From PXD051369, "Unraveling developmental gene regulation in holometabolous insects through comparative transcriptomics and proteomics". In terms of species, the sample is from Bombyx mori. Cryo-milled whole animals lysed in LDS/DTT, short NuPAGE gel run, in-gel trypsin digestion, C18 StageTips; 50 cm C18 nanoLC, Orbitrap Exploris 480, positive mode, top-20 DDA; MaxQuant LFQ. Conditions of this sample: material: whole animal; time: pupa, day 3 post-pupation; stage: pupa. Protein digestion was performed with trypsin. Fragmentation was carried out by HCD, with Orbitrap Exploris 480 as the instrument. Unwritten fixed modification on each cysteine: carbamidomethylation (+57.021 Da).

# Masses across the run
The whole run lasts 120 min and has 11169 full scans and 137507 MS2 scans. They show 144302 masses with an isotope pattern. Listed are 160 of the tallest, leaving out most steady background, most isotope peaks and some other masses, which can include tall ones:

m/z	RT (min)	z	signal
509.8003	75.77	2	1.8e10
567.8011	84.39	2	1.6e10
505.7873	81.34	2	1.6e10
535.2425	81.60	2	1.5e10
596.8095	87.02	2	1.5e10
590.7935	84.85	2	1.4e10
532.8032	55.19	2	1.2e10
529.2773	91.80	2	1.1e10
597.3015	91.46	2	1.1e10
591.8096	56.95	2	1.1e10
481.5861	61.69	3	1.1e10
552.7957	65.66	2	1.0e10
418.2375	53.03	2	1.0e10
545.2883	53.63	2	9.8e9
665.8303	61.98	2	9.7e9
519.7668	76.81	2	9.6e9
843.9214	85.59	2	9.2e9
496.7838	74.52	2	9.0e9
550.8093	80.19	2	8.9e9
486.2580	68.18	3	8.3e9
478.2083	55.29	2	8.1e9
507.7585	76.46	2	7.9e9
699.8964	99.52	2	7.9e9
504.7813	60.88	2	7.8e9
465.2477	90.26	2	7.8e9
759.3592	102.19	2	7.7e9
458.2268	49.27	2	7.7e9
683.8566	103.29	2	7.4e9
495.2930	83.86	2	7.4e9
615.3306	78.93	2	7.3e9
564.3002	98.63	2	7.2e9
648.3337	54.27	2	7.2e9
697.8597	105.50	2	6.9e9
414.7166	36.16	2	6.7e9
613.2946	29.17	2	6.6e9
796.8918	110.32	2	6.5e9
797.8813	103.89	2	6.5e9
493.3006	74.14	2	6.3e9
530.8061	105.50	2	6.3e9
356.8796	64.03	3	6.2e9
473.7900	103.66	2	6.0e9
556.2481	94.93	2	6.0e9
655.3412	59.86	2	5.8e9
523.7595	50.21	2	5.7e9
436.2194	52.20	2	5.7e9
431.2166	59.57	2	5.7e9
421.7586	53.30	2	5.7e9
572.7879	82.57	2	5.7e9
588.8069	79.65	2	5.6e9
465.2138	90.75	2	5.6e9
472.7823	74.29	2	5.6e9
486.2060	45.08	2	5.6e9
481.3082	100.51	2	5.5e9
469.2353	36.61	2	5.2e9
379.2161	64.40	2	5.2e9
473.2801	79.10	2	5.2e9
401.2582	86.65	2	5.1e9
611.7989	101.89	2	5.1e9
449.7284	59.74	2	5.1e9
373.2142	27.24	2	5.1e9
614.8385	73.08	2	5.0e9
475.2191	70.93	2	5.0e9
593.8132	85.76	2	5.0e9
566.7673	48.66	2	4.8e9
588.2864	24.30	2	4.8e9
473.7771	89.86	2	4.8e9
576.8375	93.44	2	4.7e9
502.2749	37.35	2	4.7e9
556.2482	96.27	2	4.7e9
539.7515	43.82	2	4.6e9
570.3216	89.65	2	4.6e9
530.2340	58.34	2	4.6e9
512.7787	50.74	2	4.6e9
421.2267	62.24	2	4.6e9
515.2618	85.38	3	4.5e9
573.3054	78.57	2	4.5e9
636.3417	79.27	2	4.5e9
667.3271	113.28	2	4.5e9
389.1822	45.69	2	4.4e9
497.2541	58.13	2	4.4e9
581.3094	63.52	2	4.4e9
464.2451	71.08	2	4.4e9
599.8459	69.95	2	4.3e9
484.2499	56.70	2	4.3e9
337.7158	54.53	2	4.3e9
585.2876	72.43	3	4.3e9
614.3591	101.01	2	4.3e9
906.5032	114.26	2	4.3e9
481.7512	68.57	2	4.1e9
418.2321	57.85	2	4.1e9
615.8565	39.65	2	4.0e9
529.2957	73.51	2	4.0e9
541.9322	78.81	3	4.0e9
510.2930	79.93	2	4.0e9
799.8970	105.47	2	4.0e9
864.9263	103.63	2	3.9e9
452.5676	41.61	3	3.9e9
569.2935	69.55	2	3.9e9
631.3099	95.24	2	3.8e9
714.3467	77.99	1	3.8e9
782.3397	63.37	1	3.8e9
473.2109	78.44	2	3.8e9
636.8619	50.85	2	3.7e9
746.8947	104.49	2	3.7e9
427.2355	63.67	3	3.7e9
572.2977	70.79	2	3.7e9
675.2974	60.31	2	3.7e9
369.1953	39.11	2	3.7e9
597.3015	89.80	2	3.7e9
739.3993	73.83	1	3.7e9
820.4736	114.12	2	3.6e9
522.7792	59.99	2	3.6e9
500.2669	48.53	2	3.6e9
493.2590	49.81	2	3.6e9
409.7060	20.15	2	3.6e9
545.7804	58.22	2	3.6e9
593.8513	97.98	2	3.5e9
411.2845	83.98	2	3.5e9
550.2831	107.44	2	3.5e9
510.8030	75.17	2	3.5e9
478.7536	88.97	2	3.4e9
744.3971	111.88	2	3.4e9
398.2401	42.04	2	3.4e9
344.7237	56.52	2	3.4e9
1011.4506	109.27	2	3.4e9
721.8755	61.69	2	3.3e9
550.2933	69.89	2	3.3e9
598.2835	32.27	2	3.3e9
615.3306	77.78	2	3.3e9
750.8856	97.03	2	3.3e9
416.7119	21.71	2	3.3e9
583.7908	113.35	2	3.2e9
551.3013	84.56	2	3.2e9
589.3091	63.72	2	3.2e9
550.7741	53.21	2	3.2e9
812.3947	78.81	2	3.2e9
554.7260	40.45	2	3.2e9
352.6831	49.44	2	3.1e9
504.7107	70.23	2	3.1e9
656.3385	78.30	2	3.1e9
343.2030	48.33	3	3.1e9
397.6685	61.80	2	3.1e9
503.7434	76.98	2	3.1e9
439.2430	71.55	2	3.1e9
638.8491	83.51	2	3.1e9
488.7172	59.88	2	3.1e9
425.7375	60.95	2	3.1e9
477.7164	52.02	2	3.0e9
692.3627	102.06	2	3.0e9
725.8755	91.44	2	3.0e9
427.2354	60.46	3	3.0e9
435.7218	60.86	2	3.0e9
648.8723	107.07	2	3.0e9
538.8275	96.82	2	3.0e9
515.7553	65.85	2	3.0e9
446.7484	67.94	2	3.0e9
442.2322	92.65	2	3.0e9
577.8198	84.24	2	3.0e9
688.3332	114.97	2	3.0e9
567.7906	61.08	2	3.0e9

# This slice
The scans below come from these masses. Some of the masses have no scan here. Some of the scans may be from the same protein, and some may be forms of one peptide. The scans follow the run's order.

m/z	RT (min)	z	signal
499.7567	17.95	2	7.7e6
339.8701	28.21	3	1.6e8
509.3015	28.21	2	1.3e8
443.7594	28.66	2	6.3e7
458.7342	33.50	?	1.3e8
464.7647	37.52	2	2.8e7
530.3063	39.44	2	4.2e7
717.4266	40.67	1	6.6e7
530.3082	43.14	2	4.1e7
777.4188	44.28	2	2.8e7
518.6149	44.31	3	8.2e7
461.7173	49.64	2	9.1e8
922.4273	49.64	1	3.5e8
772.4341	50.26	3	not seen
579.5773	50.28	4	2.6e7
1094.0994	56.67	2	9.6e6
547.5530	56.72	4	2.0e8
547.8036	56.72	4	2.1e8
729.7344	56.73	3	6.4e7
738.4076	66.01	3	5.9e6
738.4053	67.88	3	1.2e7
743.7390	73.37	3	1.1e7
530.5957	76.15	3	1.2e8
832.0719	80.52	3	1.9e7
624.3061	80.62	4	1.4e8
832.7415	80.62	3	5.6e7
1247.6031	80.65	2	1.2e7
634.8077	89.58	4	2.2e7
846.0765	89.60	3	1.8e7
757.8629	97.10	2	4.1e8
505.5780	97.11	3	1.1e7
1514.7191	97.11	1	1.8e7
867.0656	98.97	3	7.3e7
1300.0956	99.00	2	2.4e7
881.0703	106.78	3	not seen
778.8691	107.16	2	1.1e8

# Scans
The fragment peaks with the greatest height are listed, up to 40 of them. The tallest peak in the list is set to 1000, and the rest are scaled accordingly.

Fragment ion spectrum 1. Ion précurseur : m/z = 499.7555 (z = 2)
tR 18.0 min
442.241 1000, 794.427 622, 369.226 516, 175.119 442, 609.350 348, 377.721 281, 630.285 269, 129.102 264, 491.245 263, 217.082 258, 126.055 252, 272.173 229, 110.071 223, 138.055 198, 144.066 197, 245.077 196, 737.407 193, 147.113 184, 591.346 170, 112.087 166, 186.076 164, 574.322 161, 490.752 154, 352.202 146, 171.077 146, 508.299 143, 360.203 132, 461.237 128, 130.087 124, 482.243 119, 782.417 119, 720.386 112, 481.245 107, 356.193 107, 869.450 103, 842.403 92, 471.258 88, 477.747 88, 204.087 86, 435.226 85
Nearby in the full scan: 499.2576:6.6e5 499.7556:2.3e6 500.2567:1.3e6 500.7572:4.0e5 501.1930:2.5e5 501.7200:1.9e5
Best match: DEQTRPPR (very high)
Peak labels: 175.119 y1 | 272.173 y2 | 369.226 y3 | 377.721 y6^2 | 442.241 y7^2 | 245.077 b2 | 630.285 b5 | 352.202 y3-17 | 508.299 y4-17 | 609.350 y5-17 | 737.407 y6-17 | 217.082 a2 | 490.752 prec-18^2 | 491.245 prec-17^2 | 112.087 immonium R-17

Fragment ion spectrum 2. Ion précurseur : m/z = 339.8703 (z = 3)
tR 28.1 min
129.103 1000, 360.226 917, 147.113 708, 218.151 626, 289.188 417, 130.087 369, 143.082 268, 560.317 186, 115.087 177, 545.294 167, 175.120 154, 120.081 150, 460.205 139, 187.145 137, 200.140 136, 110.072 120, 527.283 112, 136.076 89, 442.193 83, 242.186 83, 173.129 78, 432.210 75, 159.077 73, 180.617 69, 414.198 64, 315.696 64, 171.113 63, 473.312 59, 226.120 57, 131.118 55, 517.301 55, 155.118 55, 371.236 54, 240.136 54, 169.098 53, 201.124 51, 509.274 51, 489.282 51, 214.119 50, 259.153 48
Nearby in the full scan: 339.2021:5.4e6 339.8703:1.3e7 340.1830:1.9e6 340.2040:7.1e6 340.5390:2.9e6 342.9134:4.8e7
Best match: LKESSIAAAK (very high)
Peak labels: 147.113 y1 | 218.151 y2 | 289.188 y3 | 360.226 y4 | 180.617 y4^2 | 473.312 y5 | 242.186 b2 | 545.294 b5 | 129.103 y1-18 | 130.087 y1-17 | 200.140 y2-18 | 201.124 y2-17 | 527.283 b5-18 | 517.301 a5 | 115.087 internal-AA-28 | 143.082 internal-AA | 214.119 internal-AAA | 432.210 internal-KESS

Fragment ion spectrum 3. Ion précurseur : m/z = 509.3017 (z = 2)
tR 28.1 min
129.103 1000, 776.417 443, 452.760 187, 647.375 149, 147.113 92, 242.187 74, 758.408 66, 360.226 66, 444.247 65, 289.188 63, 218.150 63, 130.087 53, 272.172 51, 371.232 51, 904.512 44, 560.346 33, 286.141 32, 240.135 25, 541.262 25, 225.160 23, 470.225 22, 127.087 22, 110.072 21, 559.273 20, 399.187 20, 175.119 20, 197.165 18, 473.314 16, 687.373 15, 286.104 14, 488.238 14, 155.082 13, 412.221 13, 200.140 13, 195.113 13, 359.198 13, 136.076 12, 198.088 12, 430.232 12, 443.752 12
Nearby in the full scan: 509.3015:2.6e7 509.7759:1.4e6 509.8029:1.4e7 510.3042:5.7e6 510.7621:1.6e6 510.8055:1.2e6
Same neutral mass as scan 2, at another charge and at about the same time. Recurring here: that scan's b2, y1, y2, y3, y4 and y5.
Best match: LKESSIAAAK (very high)
Peak labels: 147.113 y1 | 218.150 y2 | 289.188 y3 | 360.226 y4 | 473.314 y5 | 560.346 y6 | 647.375 y7 | 776.417 y8 | 904.512 y9 | 452.760 y9^2 | 242.187 b2 | 371.232 b3 | 129.103 y1-18 | 130.087 y1-17 | 200.140 y2-18 | 758.408 y8-18 | 443.752 y9-18^2 | 444.247 y9-17^2 | 225.160 b2-17

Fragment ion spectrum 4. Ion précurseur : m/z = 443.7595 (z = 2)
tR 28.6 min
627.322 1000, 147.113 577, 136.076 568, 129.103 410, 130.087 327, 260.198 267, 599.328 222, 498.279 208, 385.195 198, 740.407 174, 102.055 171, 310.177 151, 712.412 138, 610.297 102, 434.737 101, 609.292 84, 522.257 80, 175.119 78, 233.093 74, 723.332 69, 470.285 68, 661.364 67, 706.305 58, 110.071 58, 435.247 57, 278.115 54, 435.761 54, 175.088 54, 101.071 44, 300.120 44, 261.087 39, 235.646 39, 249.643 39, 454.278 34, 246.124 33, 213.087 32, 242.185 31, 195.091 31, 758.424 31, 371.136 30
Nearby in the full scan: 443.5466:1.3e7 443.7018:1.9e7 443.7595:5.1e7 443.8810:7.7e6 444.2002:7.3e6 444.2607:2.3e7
Best match: RNNLEIK (high)
Peak labels: 147.113 y1 | 260.198 y2 | 385.195 b3 | 498.279 b4 | 249.643 b4^2 | 627.322 b5 | 740.407 b6 | 129.103 y1-18 | 130.087 y1-17 | 242.185 y2-18 | 610.297 b5-17 | 470.285 a4 | 599.328 a5 | 712.412 a6 | 435.247 prec-17^2 | 102.055 immonium E

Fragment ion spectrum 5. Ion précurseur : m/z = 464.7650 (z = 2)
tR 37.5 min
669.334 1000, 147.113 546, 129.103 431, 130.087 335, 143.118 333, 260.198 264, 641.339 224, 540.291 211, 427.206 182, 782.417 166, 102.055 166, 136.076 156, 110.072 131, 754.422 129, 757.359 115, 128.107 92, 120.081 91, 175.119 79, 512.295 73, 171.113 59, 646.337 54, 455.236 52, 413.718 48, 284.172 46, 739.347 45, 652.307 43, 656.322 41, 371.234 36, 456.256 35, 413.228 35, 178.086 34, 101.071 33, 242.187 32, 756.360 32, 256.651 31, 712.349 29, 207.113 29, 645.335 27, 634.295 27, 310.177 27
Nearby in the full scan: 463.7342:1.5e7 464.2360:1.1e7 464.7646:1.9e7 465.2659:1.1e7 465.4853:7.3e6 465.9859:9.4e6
Compared with scan 4, the neutral mass is about 42.01 Da heavier. The peaks in common include that scan's y1 and y2. Moved by the same mass: scan 4's b3 to 427.206, b4 to 540.291, b5 to 669.334, b6 to 782.417.
Best match: (ac)-RNNLEIK (high)
Peak labels: 147.113 y1 | 260.198 y2 | 427.206 b3 | 540.291 b4 | 669.334 b5 | 782.417 b6 | 129.103 y1-18 | 130.087 y1-17 | 242.187 y2-18 | 371.234 y3-18 | 652.307 b5-17 | 512.295 a4 | 641.339 a5 | 754.422 a6 | 456.256 prec-17^2 | 102.055 immonium E

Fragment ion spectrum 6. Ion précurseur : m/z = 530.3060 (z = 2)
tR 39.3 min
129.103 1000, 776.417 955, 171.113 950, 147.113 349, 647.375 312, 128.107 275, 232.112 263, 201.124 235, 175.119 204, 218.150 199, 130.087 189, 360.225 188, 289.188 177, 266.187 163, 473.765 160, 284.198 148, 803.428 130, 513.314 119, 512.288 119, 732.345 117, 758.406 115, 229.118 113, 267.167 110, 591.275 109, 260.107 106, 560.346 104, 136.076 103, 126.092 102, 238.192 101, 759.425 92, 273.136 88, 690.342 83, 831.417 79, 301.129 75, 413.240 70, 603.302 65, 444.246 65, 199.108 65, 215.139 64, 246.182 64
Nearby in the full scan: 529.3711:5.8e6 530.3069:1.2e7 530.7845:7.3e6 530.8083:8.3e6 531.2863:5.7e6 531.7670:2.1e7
Compared with scan 2, this peptide measures about 42.01 Da heavier. The peaks in common include that scan's y1, y2, y3 and y4. Moved by the same mass: scan 2's b2 to 284.198.
Best match: (ac)-LKESSIAAAK (moderate) / LK(ac)ESSIAAAK (very low)
Peak labels (best match): 147.113 y1 | 218.150 y2 | 289.188 y3 | 360.225 y4 | 560.346 y6 | 647.375 y7 | 776.417 y8 | 284.198 b2 | 413.240 b3 | 129.103 y1-18 | 130.087 y1-17 | 201.124 y2-17 | 758.406 y8-18 | 444.246 y9-17^2 | 266.187 b2-18 | 128.107 a1

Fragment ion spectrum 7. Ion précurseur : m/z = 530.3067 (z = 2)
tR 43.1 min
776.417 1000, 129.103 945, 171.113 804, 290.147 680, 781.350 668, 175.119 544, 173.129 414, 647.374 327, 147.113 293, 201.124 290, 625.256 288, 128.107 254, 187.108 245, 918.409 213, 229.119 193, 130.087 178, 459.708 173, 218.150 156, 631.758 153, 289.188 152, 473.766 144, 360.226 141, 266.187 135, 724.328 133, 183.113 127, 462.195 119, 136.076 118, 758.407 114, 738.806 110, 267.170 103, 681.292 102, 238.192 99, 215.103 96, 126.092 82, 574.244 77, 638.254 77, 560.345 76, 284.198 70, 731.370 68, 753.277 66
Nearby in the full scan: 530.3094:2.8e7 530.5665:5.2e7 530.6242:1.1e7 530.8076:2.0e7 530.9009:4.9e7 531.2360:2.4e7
Relative to scan 2, the neutral mass is about 42.01 Da heavier. Recurring here: scan 2's y1, y2, y3 and y4. Shifted by that mass: scan 2's b2 to 284.198.
Best match: (ac)-LKESSIAAAK (moderate) / LK(ac)ESSIAAAK (very low)
Peak labels (best match): 147.113 y1 | 218.150 y2 | 289.188 y3 | 360.226 y4 | 560.345 y6 | 647.374 y7 | 776.417 y8 | 284.198 b2 | 129.103 y1-18 | 130.087 y1-17 | 201.124 y2-17 | 758.407 y8-18 | 266.187 b2-18 | 267.170 b2-17 | 128.107 a1

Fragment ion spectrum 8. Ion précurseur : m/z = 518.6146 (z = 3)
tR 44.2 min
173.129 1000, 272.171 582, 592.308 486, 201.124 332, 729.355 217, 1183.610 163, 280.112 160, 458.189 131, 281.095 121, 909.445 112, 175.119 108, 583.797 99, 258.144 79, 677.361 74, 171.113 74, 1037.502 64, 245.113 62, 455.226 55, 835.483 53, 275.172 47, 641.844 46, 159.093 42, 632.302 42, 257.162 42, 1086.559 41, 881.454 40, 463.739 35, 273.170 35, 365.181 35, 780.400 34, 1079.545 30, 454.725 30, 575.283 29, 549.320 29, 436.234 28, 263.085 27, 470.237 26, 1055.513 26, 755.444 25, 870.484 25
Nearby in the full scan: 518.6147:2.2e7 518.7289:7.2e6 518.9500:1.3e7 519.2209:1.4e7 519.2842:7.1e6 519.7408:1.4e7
Best match: SIAVPTDRPVNEQK (high)
Peak labels: 275.172 y2 | 870.484 y7 | 1086.559 y9 | 1183.610 y10 | 592.308 y10^2 | 641.844 y11^2 | 677.361 y12^2 | 201.124 b2 | 257.162 y2-18 | 258.144 y2-17 | 583.797 y10-17^2 | 173.129 a2 | 171.113 internal-AV | 470.237 internal-PTDR

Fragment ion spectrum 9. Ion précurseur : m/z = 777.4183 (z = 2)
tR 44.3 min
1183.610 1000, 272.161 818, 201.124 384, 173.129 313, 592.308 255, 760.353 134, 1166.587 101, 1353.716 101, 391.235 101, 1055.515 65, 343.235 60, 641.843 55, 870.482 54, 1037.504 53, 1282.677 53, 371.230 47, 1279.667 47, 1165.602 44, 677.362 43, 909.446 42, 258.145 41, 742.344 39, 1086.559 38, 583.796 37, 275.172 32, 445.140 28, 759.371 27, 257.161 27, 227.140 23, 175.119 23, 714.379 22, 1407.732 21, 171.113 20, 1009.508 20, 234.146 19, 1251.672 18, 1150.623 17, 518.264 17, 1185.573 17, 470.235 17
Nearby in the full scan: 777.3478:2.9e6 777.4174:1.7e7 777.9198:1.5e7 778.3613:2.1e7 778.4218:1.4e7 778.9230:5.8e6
Same neutral mass as scan 8, at another charge and at about the same time. The peaks in common include scan 8's b2, y2, y7, y9, y10, y10^2, y11^2 and y12^2.
Best match: SIAVPTDRPVNEQK (very high)
Peak labels: 275.172 y2 | 714.379 y6 | 870.482 y7 | 1086.559 y9 | 1183.610 y10 | 592.308 y10^2 | 1282.677 y11 | 641.843 y11^2 | 1353.716 y12 | 677.362 y12^2 | 201.124 b2 | 272.161 b3 | 371.230 b4 | 1150.623 b11 | 1279.667 b12 | 1407.732 b13 | 257.161 y2-18 | 258.145 y2-17 | 1165.602 y10-18 | 1166.587 y10-17 | 583.796 y10-17^2 | 173.129 a2 | 343.235 a4 | 1251.672 a12 | 171.113 internal-AV | 470.235 internal-PTDR

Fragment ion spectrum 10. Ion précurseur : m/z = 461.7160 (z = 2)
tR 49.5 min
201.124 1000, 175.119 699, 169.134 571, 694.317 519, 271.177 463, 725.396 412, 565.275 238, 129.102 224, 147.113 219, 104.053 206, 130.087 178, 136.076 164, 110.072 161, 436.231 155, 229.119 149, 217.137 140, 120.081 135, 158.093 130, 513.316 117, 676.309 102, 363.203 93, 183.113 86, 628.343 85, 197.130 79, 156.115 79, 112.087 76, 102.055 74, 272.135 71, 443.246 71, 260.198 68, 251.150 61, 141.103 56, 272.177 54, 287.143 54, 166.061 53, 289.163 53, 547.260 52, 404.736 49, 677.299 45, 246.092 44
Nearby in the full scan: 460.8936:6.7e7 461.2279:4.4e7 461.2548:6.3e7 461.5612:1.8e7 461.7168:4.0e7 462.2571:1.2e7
Best match: DLEEFNR (high)
Peak labels: 175.119 y1 | 289.163 y2 | 436.231 y3 | 565.275 y4 | 694.317 y5 | 229.119 b2 | 158.093 y1-17 | 272.135 y2-17 | 547.260 y4-18 | 676.309 y5-18 | 201.124 a2 | 102.055 immonium E | 112.087 immonium R-17 | 120.081 immonium F

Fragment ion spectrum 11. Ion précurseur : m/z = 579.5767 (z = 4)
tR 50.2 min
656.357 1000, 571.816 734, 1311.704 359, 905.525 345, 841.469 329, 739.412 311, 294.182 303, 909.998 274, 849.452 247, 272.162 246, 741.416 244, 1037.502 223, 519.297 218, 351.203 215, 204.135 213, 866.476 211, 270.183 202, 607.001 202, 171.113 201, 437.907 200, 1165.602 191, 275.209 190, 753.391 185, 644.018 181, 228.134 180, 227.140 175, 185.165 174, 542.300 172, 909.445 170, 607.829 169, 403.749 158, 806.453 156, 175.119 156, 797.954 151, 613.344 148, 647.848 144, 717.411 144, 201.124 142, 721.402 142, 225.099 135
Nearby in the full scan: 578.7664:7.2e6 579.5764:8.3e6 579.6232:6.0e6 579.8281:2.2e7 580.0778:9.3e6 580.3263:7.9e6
Best match: VGIVQHSIAVPTDRPVNEQKK (very high)
Peak labels: 275.209 y2 | 607.829 y10^2 | 1311.704 y11 | 656.357 y11^2 | 437.907 y11^3 | 741.416 y13^2 | 797.954 y14^2 | 841.469 y15^2 | 909.998 y16^2 | 607.001 y16^3 | 739.412 y20^3 | 270.183 b3 | 721.402 b7 | 905.525 b9 | 647.848 y11-17^2 | 171.113 internal-GI | 201.124 internal-SI | 225.099 internal-HS | 228.134 internal-VQ | 272.162 internal-SIA

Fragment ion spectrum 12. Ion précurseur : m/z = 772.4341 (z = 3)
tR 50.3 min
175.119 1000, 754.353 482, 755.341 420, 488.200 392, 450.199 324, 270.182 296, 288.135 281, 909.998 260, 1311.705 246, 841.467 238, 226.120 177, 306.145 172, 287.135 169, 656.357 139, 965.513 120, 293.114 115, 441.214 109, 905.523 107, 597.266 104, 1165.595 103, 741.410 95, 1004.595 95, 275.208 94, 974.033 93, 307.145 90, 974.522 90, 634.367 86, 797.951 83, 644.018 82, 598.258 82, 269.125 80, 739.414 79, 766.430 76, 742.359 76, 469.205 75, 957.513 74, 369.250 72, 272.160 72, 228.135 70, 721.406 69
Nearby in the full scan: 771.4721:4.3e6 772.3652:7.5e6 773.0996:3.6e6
Same neutral mass as scan 11, at another charge and at about the same time. The peaks in common include scan 11's y2, y11, y11^2, y13^2, y14^2, y15^2, y16^2 and y20^3.
Best match: VGIVQHSIAVPTDRPVNEQKK (high)
Peak labels: 275.208 y2 | 1311.705 y11 | 656.357 y11^2 | 741.410 y13^2 | 797.951 y14^2 | 841.467 y15^2 | 909.998 y16^2 | 974.033 y17^2 | 739.414 y20^3 | 270.182 b3 | 369.250 b4 | 634.367 b6 | 721.406 b7 | 905.523 b9 | 1004.595 b10 | 965.513 y17-17^2 | 766.430 prec-18^3 | 272.160 internal-SIA

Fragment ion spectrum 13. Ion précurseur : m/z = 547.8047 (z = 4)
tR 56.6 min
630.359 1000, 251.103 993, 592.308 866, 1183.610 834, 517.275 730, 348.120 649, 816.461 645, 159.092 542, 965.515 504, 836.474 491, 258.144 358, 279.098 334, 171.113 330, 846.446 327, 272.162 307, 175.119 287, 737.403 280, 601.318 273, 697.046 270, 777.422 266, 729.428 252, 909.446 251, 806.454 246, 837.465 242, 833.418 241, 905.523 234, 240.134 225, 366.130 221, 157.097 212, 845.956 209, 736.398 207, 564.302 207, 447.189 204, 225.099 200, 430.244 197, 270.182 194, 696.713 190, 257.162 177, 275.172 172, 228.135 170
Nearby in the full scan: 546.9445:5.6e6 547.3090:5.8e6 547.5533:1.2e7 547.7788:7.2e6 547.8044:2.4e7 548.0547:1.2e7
Best match: VGIVQHSIAVPTDRPVNEQK via the M+1 peak (high)
Peak labels: 275.172 y2 | 1183.610 y10 | 592.308 y10^2 | 777.422 y14^2 | 845.956 y15^2 | 564.302 y15^3 | 696.713 y19^3 | 157.097 b2 | 270.182 b3 | 905.523 b9 | 257.162 y2-18 | 258.144 y2-17 | 272.162 internal-SIA | 697.046 y19^3 isotope

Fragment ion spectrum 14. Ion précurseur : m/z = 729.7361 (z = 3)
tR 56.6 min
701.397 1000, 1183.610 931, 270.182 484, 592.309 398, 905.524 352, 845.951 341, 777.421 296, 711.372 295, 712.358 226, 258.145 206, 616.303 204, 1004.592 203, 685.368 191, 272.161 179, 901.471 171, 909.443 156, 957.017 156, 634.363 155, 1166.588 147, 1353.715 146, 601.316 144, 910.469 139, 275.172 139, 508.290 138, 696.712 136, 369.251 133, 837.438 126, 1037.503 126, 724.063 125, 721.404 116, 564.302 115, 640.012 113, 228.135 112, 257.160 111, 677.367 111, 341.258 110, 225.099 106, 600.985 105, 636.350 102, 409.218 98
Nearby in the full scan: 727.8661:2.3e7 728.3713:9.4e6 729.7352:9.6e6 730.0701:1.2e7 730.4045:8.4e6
Against scan 11, the neutral mass is about 128.09 Da lighter. The peaks in common include scan 11's b3, b7 and b9. Shifted by that mass, divided by the ion's charge: scan 11's y11 to 1183.610 (y10 here), y11^2 to 592.309 (y10^2 here), y13^2 to 677.367 (y12^2 here), y15^2 to 777.421 (y14^2 here), y16^2 to 845.951 (y15^2 here).
Best match: VGIVQHSIAVPTDRPVNEQK (high)
Peak labels: 275.172 y2 | 1183.610 y10 | 592.309 y10^2 | 1353.715 y12 | 677.367 y12^2 | 777.421 y14^2 | 845.951 y15^2 | 640.012 y17^3 | 696.712 y19^3 | 270.182 b3 | 369.251 b4 | 634.363 b6 | 721.404 b7 | 905.524 b9 | 1004.592 b10 | 957.017 b18^2 | 257.160 y2-18 | 258.145 y2-17 | 1166.588 y10-17 | 837.438 y15-17^2 | 901.471 y16-17^2 | 341.258 a4 | 724.063 prec-17^3 | 225.099 internal-HS | 228.135 internal-VQ | 272.161 internal-SIA | 409.218 internal-HSIA

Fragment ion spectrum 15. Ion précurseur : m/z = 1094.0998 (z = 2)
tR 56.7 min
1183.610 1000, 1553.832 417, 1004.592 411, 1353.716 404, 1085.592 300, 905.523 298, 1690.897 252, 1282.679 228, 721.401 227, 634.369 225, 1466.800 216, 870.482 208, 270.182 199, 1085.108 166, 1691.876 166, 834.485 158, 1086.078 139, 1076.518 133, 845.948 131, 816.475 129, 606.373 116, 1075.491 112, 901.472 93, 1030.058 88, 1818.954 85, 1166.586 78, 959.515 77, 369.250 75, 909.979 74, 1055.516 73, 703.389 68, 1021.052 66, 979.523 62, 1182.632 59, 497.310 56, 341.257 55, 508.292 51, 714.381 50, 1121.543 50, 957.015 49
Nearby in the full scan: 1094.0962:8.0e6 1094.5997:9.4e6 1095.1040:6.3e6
Same neutral mass as scan 14, at another charge and at about the same time. The peaks in common include scan 14's b6, b7, b9, b10, b18^2, y10, y12 and y15^2.
Best match: VGIVQHSIAVPTDRPVNEQK (very high)
Peak labels: 714.381 y6 | 870.482 y7 | 1183.610 y10 | 1282.679 y11 | 1353.716 y12 | 1466.800 y13 | 1553.832 y14 | 1690.897 y15 | 845.948 y15^2 | 1818.954 y16 | 909.979 y16^2 | 959.515 y17^2 | 270.182 b3 | 369.250 b4 | 497.310 b5 | 634.369 b6 | 721.401 b7 | 834.485 b8 | 905.523 b9 | 1004.592 b10 | 957.015 b18^2 | 1021.052 b19^2 | 1166.586 y10-17 | 901.472 y16-17^2 | 703.389 b7-18 | 816.475 b8-18 | 341.257 a4 | 606.373 a6 | 1085.592 prec-17^2

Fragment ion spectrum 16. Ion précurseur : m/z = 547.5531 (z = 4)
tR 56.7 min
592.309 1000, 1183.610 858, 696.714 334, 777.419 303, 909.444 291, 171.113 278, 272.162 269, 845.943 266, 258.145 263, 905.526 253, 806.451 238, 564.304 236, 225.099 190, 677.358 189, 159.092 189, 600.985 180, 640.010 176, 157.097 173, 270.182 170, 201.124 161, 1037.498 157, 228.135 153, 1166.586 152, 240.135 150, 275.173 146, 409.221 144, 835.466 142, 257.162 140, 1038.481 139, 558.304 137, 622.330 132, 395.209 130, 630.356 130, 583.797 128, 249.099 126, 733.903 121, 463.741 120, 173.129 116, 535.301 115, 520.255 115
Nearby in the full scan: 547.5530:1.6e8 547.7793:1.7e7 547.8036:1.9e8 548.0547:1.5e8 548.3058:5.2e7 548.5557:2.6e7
The same neutral mass as scan 15, in a different charge state and at about the same time. The peaks in common include that scan's b3, b9, y10 and y15^2.
Best match: VGIVQHSIAVPTDRPVNEQK (very high)
Peak labels: 275.173 y2 | 1183.610 y10 | 592.309 y10^2 | 395.209 y10^3 | 677.358 y12^2 | 733.903 y13^2 | 777.419 y14^2 | 845.943 y15^2 | 564.304 y15^3 | 640.010 y17^3 | 696.714 y19^3 | 157.097 b2 | 270.182 b3 | 905.526 b9 | 835.466 b16^2 | 257.162 y2-18 | 258.145 y2-17 | 1166.586 y10-17 | 583.797 y10-17^2 | 171.113 internal-GI | 173.129 internal-SI-28 | 201.124 internal-SI | 225.099 internal-HS | 228.135 internal-VQ | 272.162 internal-SIA | 409.221 internal-HSIA

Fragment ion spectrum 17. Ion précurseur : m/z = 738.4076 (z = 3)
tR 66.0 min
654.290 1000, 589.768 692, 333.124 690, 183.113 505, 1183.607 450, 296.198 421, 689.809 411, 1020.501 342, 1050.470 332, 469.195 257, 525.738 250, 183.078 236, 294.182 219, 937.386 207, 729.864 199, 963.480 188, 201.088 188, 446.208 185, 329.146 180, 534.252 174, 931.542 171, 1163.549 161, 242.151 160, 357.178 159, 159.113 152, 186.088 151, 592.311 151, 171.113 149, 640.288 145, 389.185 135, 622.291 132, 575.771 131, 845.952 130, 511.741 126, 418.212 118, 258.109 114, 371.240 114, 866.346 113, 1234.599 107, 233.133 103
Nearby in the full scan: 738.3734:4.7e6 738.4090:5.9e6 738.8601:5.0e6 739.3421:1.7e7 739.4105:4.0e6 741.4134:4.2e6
Best match: (+26)-VGIVQHSIAVPTDRPVNEQK (very low)
Peak labels: 1183.607 y10 | 592.311 y10^2 | 845.952 y15^2 | 183.113 b2 | 296.198 b3 | 931.542 b9

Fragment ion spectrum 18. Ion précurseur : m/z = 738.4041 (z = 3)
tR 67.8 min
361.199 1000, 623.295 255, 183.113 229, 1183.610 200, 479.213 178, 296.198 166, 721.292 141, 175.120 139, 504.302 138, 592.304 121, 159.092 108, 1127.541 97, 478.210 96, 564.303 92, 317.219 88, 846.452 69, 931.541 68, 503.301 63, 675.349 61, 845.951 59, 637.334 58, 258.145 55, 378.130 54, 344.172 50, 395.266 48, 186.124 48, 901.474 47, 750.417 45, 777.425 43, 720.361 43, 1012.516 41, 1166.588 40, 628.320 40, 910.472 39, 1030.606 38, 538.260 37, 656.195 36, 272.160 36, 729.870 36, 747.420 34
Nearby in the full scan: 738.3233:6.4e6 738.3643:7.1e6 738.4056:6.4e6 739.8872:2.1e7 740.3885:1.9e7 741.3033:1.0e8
Best match: (+26)-VGIVQHSIAVPTDRPVNEQK (low)
Peak labels: 1183.610 y10 | 592.304 y10^2 | 777.425 y14^2 | 845.951 y15^2 | 183.113 b2 | 296.198 b3 | 395.266 b4 | 747.420 b7 | 931.541 b9 | 1030.606 b10 | 750.417 b14^2 | 258.145 y2-17 | 1166.588 y10-17 | 901.474 y16-17^2 | 272.160 internal-SIA | 846.452 y15^2 isotope

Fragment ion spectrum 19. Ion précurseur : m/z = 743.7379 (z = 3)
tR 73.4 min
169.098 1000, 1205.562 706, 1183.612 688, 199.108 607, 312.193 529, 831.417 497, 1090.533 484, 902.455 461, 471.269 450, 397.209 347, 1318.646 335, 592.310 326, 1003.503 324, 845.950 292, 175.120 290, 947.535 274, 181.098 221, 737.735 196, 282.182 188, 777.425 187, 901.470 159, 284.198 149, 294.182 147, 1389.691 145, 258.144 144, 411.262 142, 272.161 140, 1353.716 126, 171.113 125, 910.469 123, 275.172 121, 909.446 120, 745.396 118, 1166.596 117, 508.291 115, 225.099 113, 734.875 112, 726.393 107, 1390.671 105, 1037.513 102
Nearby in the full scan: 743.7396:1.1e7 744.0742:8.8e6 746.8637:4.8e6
Best match: (ac)-VGIVQHSIAVPTDRPVNEQK (low)
Peak labels: 275.172 y2 | 1183.612 y10 | 592.310 y10^2 | 1353.716 y12 | 777.425 y14^2 | 845.950 y15^2 | 199.108 b2 | 312.193 b3 | 411.262 b4 | 947.535 b9 | 258.144 y2-17 | 901.470 y16-17^2 | 181.098 b2-18 | 294.182 b3-18 | 745.396 b7-18 | 171.113 a2 | 284.198 a3 | 737.735 prec-18^3 | 225.099 internal-HS | 272.161 internal-SIA

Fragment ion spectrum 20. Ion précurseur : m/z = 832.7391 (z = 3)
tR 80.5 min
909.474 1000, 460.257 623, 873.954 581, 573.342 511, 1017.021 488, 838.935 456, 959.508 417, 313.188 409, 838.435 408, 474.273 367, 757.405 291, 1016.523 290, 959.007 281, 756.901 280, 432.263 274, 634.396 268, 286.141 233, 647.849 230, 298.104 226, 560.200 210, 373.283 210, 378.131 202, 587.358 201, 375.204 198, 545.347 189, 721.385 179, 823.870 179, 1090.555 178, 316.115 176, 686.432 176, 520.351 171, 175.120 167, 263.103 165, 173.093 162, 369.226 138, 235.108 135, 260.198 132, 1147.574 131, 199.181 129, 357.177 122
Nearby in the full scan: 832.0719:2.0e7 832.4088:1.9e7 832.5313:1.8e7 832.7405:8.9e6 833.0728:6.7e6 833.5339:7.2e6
Best match: EADFDVAAYAFPAKDEQTRPPR via the M+2 peak (very high)
Peak labels: 175.120 y1 | 369.226 y3 | 647.849 y11^2 | 721.385 y12^2 | 756.901 y13^2 | 838.435 y14^2 | 873.954 y15^2 | 909.474 y16^2 | 959.007 y17^2 | 1016.523 y18^2 | 1147.574 y20^2 | 316.115 b3 | 298.104 b3-18 | 560.200 b5-18 | 173.093 a2 | 286.141 internal-DVA | 357.177 internal-DVAA | 378.131 internal-DFD | 757.405 y13^2 isotope | 838.935 y14^2 isotope | 959.508 y17^2 isotope | 1017.021 y18^2 isotope

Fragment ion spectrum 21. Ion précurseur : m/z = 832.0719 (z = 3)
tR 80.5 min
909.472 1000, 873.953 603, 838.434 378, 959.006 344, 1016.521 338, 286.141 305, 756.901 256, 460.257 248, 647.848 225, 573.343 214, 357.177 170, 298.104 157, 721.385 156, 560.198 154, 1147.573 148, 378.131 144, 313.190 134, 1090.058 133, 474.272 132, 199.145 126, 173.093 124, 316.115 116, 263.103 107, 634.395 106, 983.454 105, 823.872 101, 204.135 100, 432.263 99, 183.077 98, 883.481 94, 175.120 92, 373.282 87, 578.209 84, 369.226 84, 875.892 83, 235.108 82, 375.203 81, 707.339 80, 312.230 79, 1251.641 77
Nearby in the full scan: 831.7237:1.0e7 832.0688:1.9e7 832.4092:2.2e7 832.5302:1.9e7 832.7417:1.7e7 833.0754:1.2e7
Best match: EADFDVAAYAFPAKDEQTRPPR (very high)
Peak labels: 175.120 y1 | 369.226 y3 | 883.481 y7 | 647.848 y11^2 | 721.385 y12^2 | 756.901 y13^2 | 838.434 y14^2 | 873.953 y15^2 | 909.472 y16^2 | 959.006 y17^2 | 1016.521 y18^2 | 1090.058 y19^2 | 1147.573 y20^2 | 316.115 b3 | 578.209 b5 | 183.077 b2-18 | 298.104 b3-18 | 560.198 b5-18 | 173.093 a2 | 235.108 internal-AY | 263.103 internal-DF | 286.141 internal-DVA | 357.177 internal-DVAA | 378.131 internal-DFD

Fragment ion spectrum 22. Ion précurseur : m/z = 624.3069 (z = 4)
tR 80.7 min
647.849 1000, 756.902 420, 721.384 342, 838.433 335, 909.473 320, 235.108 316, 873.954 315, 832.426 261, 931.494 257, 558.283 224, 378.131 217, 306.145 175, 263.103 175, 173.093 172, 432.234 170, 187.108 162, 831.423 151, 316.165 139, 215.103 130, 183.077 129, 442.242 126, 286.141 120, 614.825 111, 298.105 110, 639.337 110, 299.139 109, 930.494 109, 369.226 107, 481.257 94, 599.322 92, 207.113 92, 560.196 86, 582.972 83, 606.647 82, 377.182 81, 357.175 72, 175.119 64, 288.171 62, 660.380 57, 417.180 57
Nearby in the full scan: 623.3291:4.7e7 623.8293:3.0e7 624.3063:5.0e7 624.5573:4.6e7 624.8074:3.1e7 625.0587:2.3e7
Same neutral mass as scan 21, at another charge and at about the same time. Shared peaks include scan 21's y1, y3, y11^2, y12^2, y13^2, y14^2, y15^2 and y16^2.
Best match: EADFDVAAYAFPAKDEQTRPPR (high)
Peak labels: 175.119 y1 | 369.226 y3 | 442.242 y7^2 | 599.322 y10^2 | 647.849 y11^2 | 432.234 y11^3 | 721.384 y12^2 | 481.257 y12^3 | 756.902 y13^2 | 838.433 y14^2 | 873.954 y15^2 | 582.972 y15^3 | 909.473 y16^2 | 606.647 y16^3 | 639.337 y11-17^2 | 183.077 b2-18 | 298.105 b3-18 | 560.196 b5-18 | 173.093 a2 | 187.108 internal-DV-28 | 207.113 internal-AY-28 | 215.103 internal-DV | 235.108 internal-AY | 263.103 internal-DF | 286.141 internal-DVA | 306.145 internal-AAY | 316.165 internal-AFP | 357.175 internal-DVAA | 377.182 internal-AAYA | 378.131 internal-DFD

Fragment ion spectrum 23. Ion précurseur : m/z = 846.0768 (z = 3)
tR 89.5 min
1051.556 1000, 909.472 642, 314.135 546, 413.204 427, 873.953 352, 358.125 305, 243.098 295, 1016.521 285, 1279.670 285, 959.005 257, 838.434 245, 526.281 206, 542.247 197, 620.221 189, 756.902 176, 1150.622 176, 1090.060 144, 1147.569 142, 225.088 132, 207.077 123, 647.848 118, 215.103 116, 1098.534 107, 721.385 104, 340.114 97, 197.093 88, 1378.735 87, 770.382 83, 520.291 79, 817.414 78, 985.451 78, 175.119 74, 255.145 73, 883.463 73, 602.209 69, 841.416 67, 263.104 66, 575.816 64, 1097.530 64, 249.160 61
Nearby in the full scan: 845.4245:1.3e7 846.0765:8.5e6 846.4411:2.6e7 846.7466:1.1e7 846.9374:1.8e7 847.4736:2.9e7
Compared with scan 22, the neutral mass is about 42.01 Da heavier. Shared peaks include that scan's y1, y11^2, y12^2, y13^2, y14^2, y15^2 and y16^2.
Best match: (ac)-EADFDVAAYAFPAKDEQTRPPR (moderate)
Peak labels: 175.119 y1 | 647.848 y11^2 | 721.385 y12^2 | 756.902 y13^2 | 838.434 y14^2 | 873.953 y15^2 | 909.472 y16^2 | 959.005 y17^2 | 1016.521 y18^2 | 1090.060 y19^2 | 1147.569 y20^2 | 243.098 b2 | 358.125 b3 | 620.221 b5 | 255.145 y2-17 | 225.088 b2-18 | 340.114 b3-18 | 602.209 b5-18 | 215.103 a2 | 263.104 internal-DF

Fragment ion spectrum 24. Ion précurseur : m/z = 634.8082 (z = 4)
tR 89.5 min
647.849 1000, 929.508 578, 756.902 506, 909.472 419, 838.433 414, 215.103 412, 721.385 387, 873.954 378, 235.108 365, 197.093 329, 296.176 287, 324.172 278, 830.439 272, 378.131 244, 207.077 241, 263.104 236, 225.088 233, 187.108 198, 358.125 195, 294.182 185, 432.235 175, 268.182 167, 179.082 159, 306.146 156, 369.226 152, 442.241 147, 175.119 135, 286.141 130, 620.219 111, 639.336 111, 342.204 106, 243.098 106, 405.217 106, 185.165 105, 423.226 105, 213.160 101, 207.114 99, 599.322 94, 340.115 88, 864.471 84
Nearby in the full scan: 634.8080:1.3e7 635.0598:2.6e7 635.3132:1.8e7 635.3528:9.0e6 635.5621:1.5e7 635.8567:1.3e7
Against scan 22, this peptide measures about 42.01 Da heavier. Shared peaks include that scan's y10^2, y11^2, y11^3, y12^2, y13^2, y14^2, y15^2 and y16^2.
Best match: (ac)-EADFDVAAYAFPAKDEQTRPPR (moderate)
Peak labels: 175.119 y1 | 369.226 y3 | 442.241 y7^2 | 599.322 y10^2 | 647.849 y11^2 | 432.235 y11^3 | 721.385 y12^2 | 756.902 y13^2 | 838.433 y14^2 | 873.954 y15^2 | 909.472 y16^2 | 243.098 b2 | 358.125 b3 | 620.219 b5 | 639.336 y11-17^2 | 225.088 b2-18 | 340.115 b3-18 | 215.103 a2 | 207.114 internal-AY-28 | 235.108 internal-AY | 263.104 internal-DF | 286.141 internal-DVA | 306.146 internal-AAY | 378.131 internal-DFD | 405.217 internal-VAAY

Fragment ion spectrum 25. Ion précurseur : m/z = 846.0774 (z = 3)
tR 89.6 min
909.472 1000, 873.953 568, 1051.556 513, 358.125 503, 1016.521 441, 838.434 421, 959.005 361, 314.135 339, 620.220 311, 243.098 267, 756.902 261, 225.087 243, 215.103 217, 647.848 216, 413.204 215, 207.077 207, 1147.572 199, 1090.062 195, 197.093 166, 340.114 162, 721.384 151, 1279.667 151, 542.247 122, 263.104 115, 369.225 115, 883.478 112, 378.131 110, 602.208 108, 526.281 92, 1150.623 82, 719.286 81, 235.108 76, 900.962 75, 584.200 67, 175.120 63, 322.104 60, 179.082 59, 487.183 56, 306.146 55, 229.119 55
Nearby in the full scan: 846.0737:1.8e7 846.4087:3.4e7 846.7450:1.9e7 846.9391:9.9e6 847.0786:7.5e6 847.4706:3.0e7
Compared with scan 22, this peptide measures about 42.01 Da heavier. Recurring here: that scan's y1, y3, y11^2, y12^2, y13^2, y14^2, y15^2 and y16^2.
Best match: (ac)-EADFDVAAYAFPAKDEQTRPPR (moderate)
Peak labels: 175.120 y1 | 369.225 y3 | 883.478 y7 | 647.848 y11^2 | 721.384 y12^2 | 756.902 y13^2 | 838.434 y14^2 | 873.953 y15^2 | 909.472 y16^2 | 959.005 y17^2 | 1016.521 y18^2 | 1090.062 y19^2 | 1147.572 y20^2 | 243.098 b2 | 358.125 b3 | 620.220 b5 | 719.286 b6 | 900.962 y16-17^2 | 225.087 b2-18 | 340.114 b3-18 | 487.183 b4-18 | 602.208 b5-18 | 215.103 a2 | 235.108 internal-AY | 263.104 internal-DF | 306.146 internal-AAY | 378.131 internal-DFD

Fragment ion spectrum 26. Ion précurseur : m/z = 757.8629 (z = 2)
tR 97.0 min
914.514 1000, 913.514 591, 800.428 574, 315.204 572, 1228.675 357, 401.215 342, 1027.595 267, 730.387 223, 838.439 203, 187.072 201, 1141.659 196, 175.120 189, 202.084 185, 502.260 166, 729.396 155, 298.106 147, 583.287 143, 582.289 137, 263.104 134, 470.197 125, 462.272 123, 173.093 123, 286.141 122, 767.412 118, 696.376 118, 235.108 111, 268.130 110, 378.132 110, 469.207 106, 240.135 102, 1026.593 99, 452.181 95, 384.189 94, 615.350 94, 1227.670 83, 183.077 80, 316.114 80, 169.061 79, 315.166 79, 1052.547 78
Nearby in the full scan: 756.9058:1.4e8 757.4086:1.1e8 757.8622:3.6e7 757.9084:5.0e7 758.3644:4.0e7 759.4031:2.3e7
Best match: EADFDVAAYAFPAK (very high)
Peak labels: 315.204 y3 | 462.272 y4 | 696.376 y6 | 767.412 y7 | 838.439 y8 | 1052.547 y10 | 316.114 b3 | 183.077 b2-18 | 298.106 b3-18 | 173.093 a2 | 378.132 internal-DFD
Probably mixed in: EGVSNIIANLTPER, 2+, precursor 756.91. Ions: 175.120 y1 | 187.072 b2 | 286.141 b3 | 401.215 y3 | 615.350 y5 | 729.396 y6 | 800.428 y7 | 913.514 y8 | 1026.593 y9 | 1227.670 y11

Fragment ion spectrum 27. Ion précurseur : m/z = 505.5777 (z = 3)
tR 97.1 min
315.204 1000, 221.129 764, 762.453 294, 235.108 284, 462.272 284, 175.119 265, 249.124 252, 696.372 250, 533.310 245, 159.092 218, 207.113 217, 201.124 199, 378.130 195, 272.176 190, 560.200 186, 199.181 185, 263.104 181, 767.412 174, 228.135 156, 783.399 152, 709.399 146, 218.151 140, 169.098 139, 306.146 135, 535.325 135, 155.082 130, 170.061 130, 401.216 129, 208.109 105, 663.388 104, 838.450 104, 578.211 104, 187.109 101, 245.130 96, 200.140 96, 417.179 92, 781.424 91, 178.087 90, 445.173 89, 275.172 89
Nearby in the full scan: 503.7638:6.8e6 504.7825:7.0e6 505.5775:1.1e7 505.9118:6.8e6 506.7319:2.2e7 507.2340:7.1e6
Same neutral mass as scan 26, at another charge and at about the same time. The peaks in common include that scan's y3, y4, y6, y7 and y8.
Best match: EADFDVAAYAFPAK (very high)
Peak labels: 218.151 y2 | 315.204 y3 | 462.272 y4 | 533.310 y5 | 696.372 y6 | 767.412 y7 | 838.450 y8 | 578.211 b5 | 200.140 y2-18 | 201.124 y2-17 | 445.173 b4-18 | 560.200 b5-18 | 306.146 internal-AAY | 378.130 internal-DFD

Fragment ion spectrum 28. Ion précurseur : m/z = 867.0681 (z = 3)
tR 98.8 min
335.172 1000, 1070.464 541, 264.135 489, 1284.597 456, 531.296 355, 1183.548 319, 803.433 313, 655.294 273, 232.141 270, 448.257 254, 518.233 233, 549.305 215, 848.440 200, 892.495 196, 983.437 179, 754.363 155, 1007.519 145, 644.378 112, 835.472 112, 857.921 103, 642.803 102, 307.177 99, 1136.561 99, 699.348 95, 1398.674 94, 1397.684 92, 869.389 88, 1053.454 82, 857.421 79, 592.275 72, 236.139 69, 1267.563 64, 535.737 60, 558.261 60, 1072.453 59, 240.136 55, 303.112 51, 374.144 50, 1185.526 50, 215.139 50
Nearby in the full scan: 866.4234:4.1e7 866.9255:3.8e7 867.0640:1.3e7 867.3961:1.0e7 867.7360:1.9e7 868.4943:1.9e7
Best match: EKQPWCEFAESAEDGPTTTFLR (low)
Peak labels: 835.472 y7 | 892.495 y8 | 1007.519 y9 | 1136.561 y10 | 335.172 b5^2 | 240.136 b2-18

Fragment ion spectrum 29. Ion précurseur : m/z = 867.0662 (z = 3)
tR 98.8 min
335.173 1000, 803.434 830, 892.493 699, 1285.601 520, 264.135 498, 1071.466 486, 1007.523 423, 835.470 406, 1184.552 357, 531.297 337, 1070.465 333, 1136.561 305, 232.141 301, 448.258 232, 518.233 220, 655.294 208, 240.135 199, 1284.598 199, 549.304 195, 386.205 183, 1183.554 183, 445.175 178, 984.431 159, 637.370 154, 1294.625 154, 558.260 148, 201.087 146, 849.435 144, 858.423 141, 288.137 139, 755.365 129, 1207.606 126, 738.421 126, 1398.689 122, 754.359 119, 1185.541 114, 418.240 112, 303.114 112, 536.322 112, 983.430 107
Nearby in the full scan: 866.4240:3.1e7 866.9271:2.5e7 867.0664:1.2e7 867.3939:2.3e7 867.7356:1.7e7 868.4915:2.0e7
Best match: EKQPWCEFAESAEDGPTTTFLR (very high)
Peak labels: 536.322 y4 | 637.370 y5 | 738.421 y6 | 835.470 y7 | 418.240 y7^2 | 892.493 y8 | 1007.523 y9 | 1136.561 y10 | 1207.606 y11 | 1294.625 y12 | 386.205 b3 | 335.173 b5^2 | 240.135 b2-18

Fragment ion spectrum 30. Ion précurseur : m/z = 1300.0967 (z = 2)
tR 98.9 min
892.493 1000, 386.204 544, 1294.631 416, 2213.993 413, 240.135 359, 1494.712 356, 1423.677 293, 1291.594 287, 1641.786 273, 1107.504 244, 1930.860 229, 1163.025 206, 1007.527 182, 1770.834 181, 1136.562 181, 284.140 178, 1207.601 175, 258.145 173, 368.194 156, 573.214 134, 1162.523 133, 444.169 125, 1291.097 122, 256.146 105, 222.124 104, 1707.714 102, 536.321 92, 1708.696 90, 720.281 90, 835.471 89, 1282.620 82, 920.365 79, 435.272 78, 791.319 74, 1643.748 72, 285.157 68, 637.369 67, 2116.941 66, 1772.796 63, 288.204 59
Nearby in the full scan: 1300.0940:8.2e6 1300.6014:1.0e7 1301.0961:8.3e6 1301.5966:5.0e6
Same neutral mass as scan 29, in a different charge state and at about the same time. Recurring here: scan 29's y4, y5, y7, y8, y9, y10, y11 and y12.
Best match: EKQPWCEFAESAEDGPTTTFLR (very high)
Peak labels: 288.204 y2 | 435.272 y3 | 536.321 y4 | 637.369 y5 | 835.471 y7 | 892.493 y8 | 1007.527 y9 | 1136.562 y10 | 1207.601 y11 | 1294.631 y12 | 1423.677 y13 | 1494.712 y14 | 1641.786 y15 | 1770.834 y16 | 1930.860 y17 | 2116.941 y18 | 2213.993 y19 | 1107.504 y19^2 | 258.145 b2 | 386.204 b3 | 1707.714 b14 | 1162.523 y20-18^2 | 1163.025 y20-17^2 | 240.135 b2-18 | 368.194 b3-18 | 1291.097 prec-18^2 | 1291.594 prec-17^2 | 256.146 internal-PW-28 | 284.140 internal-PW | 444.169 internal-PWC | 573.214 internal-PWCE | 720.281 internal-PWCEF | 791.319 internal-PWCEFA

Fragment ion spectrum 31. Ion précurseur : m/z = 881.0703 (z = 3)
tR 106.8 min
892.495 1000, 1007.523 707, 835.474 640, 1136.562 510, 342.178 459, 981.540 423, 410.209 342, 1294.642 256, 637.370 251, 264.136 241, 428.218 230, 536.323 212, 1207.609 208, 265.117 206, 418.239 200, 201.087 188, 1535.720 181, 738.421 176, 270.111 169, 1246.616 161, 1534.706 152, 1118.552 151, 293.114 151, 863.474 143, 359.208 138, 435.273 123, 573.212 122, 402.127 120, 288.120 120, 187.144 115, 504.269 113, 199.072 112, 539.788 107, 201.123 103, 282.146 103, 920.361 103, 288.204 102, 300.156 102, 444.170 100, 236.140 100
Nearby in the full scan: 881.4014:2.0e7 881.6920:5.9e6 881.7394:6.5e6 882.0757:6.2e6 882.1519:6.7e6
Compared with scan 30, this peptide measures about 42.01 Da heavier. Shared peaks include that scan's y4, y5, y7, y8, y9, y10, y11 and y12. Shifted by that mass: that scan's b2 to 300.156, b3 to 428.218.
Best match: (ac)-EKQPWCEFAESAEDGPTTTFLR (moderate) / EK(ac)QPWCEFAESAEDGPTTTFLR (very low)
Peak labels (best match): 288.204 y2 | 435.273 y3 | 536.323 y4 | 637.370 y5 | 738.421 y6 | 835.474 y7 | 418.239 y7^2 | 892.495 y8 | 1007.523 y9 | 504.269 y9^2 | 1136.562 y10 | 1207.609 y11 | 1294.642 y12 | 300.156 b2 | 428.218 b3 | 1118.552 y10-18 | 282.146 b2-18 | 410.209 b3-18 | 201.087 internal-AE | 270.111 internal-DGP | 288.120 internal-AES | 444.170 internal-PWC

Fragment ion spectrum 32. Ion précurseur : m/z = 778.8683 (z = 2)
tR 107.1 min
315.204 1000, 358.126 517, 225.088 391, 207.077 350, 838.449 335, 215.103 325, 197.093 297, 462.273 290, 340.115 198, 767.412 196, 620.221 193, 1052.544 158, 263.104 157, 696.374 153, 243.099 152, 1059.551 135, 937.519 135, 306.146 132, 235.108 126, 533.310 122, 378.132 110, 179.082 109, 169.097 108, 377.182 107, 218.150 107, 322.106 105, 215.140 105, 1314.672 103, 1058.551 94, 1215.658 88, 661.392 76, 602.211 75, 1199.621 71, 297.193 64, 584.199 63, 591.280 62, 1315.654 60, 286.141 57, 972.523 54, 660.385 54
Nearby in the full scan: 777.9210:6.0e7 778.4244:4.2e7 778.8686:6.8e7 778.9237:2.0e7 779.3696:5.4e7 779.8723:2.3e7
Relative to scan 27, this peptide measures about 42.01 Da heavier. The peaks in common include scan 27's y2, y3, y4, y5, y6, y7 and y8. Shifted by that mass: scan 27's b5 to 620.221.
Best match: (ac)-EADFDVAAYAFPAK (moderate)
Peak labels: 218.150 y2 | 315.204 y3 | 462.273 y4 | 533.310 y5 | 696.374 y6 | 767.412 y7 | 838.449 y8 | 937.519 y9 | 1052.544 y10 | 1199.621 y11 | 243.099 b2 | 358.126 b3 | 620.221 b5 | 297.193 y3-18 | 225.088 b2-18 | 340.115 b3-18 | 602.211 b5-18 | 215.103 a2 | 169.097 internal-PA | 235.108 internal-AY | 263.104 internal-DF | 286.141 internal-DVA | 306.146 internal-AAY | 377.182 internal-AAYA | 378.132 internal-DFD

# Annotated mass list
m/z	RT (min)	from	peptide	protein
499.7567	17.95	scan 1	DEQTRPPR	Beta-ureidopropionase (D2Y5R5)
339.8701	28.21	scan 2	LKESSIAAAK	Beta-ureidopropionase (D2Y5R5)
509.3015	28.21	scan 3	LKESSIAAAK	Beta-ureidopropionase (D2Y5R5)
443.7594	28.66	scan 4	RNNLEIK	Beta-ureidopropionase (D2Y5R5)
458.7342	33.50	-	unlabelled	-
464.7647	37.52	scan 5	(ac)-RNNLEIK	Beta-ureidopropionase (D2Y5R5)
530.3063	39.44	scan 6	(ac)-LKESSIAAAK (site uncertain)	Beta-ureidopropionase (D2Y5R5)
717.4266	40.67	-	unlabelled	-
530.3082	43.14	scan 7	(ac)-LKESSIAAAK (site uncertain)	Beta-ureidopropionase (D2Y5R5)
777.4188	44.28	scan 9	SIAVPTDRPVNEQK	Beta-ureidopropionase (D2Y5R5)
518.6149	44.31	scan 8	SIAVPTDRPVNEQK	Beta-ureidopropionase (D2Y5R5)
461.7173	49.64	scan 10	DLEEFNR	Beta-ureidopropionase (D2Y5R5)
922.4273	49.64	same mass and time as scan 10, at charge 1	DLEEFNR	Beta-ureidopropionase (D2Y5R5)
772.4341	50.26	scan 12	VGIVQHSIAVPTDRPVNEQKK	Beta-ureidopropionase (D2Y5R5)
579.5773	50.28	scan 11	VGIVQHSIAVPTDRPVNEQKK	Beta-ureidopropionase (D2Y5R5)
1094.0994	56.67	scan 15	VGIVQHSIAVPTDRPVNEQK	Beta-ureidopropionase (D2Y5R5)
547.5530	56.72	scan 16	VGIVQHSIAVPTDRPVNEQK	Beta-ureidopropionase (D2Y5R5)
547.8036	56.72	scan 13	VGIVQHSIAVPTDRPVNEQK via the M+1 peak	Beta-ureidopropionase (D2Y5R5)
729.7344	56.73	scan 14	VGIVQHSIAVPTDRPVNEQK	Beta-ureidopropionase (D2Y5R5)
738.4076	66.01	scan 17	(+26)-VGIVQHSIAVPTDRPVNEQK (only a guess)	Beta-ureidopropionase (D2Y5R5), if the peptide is right
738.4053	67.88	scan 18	(+26)-VGIVQHSIAVPTDRPVNEQK (only a guess)	Beta-ureidopropionase (D2Y5R5), if the peptide is right
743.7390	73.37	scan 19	(ac)-VGIVQHSIAVPTDRPVNEQK (only a guess)	Beta-ureidopropionase (D2Y5R5), if the peptide is right
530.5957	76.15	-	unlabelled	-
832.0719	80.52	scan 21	EADFDVAAYAFPAKDEQTRPPR	Beta-ureidopropionase (D2Y5R5)
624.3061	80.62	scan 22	EADFDVAAYAFPAKDEQTRPPR	Beta-ureidopropionase (D2Y5R5)
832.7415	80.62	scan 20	EADFDVAAYAFPAKDEQTRPPR via the M+2 peak	Beta-ureidopropionase (D2Y5R5)
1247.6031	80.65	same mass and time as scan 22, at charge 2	EADFDVAAYAFPAKDEQTRPPR	Beta-ureidopropionase (D2Y5R5)
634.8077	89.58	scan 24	(ac)-EADFDVAAYAFPAKDEQTRPPR (uncertain)	Beta-ureidopropionase (D2Y5R5), if the peptide is right
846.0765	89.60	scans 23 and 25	(ac)-EADFDVAAYAFPAKDEQTRPPR (uncertain)	Beta-ureidopropionase (D2Y5R5), if the peptide is right
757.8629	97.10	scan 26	EADFDVAAYAFPAK	Beta-ureidopropionase (D2Y5R5)
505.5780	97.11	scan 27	EADFDVAAYAFPAK	Beta-ureidopropionase (D2Y5R5)
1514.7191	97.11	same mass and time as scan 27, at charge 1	EADFDVAAYAFPAK	Beta-ureidopropionase (D2Y5R5)
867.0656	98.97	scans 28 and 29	EKQPWCEFAESAEDGPTTTFLR	Beta-ureidopropionase (D2Y5R5)
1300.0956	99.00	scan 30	EKQPWCEFAESAEDGPTTTFLR	Beta-ureidopropionase (D2Y5R5)
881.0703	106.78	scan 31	(ac)-EKQPWCEFAESAEDGPTTTFLR (site uncertain)	Beta-ureidopropionase (D2Y5R5)
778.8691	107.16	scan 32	(ac)-EADFDVAAYAFPAK (uncertain)	Beta-ureidopropionase (D2Y5R5), if the peptide is right

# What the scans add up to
- Scans 1, 2, 3, 4, 5, 6, 7, 8, 9, 10, 11, 12, 13, 14, 15, 16, 20, 21, 22, 26, 27, 29, 30 and 31: 10 peptides of Beta-ureidopropionase (100329149, D2Y5R5). These scans cover residues 20-26, 32-70, 74-94 and 131-152 of its 391 residues. Scans 17, 18, 19, 23, 24, 25, 28 and 32 may belong here too.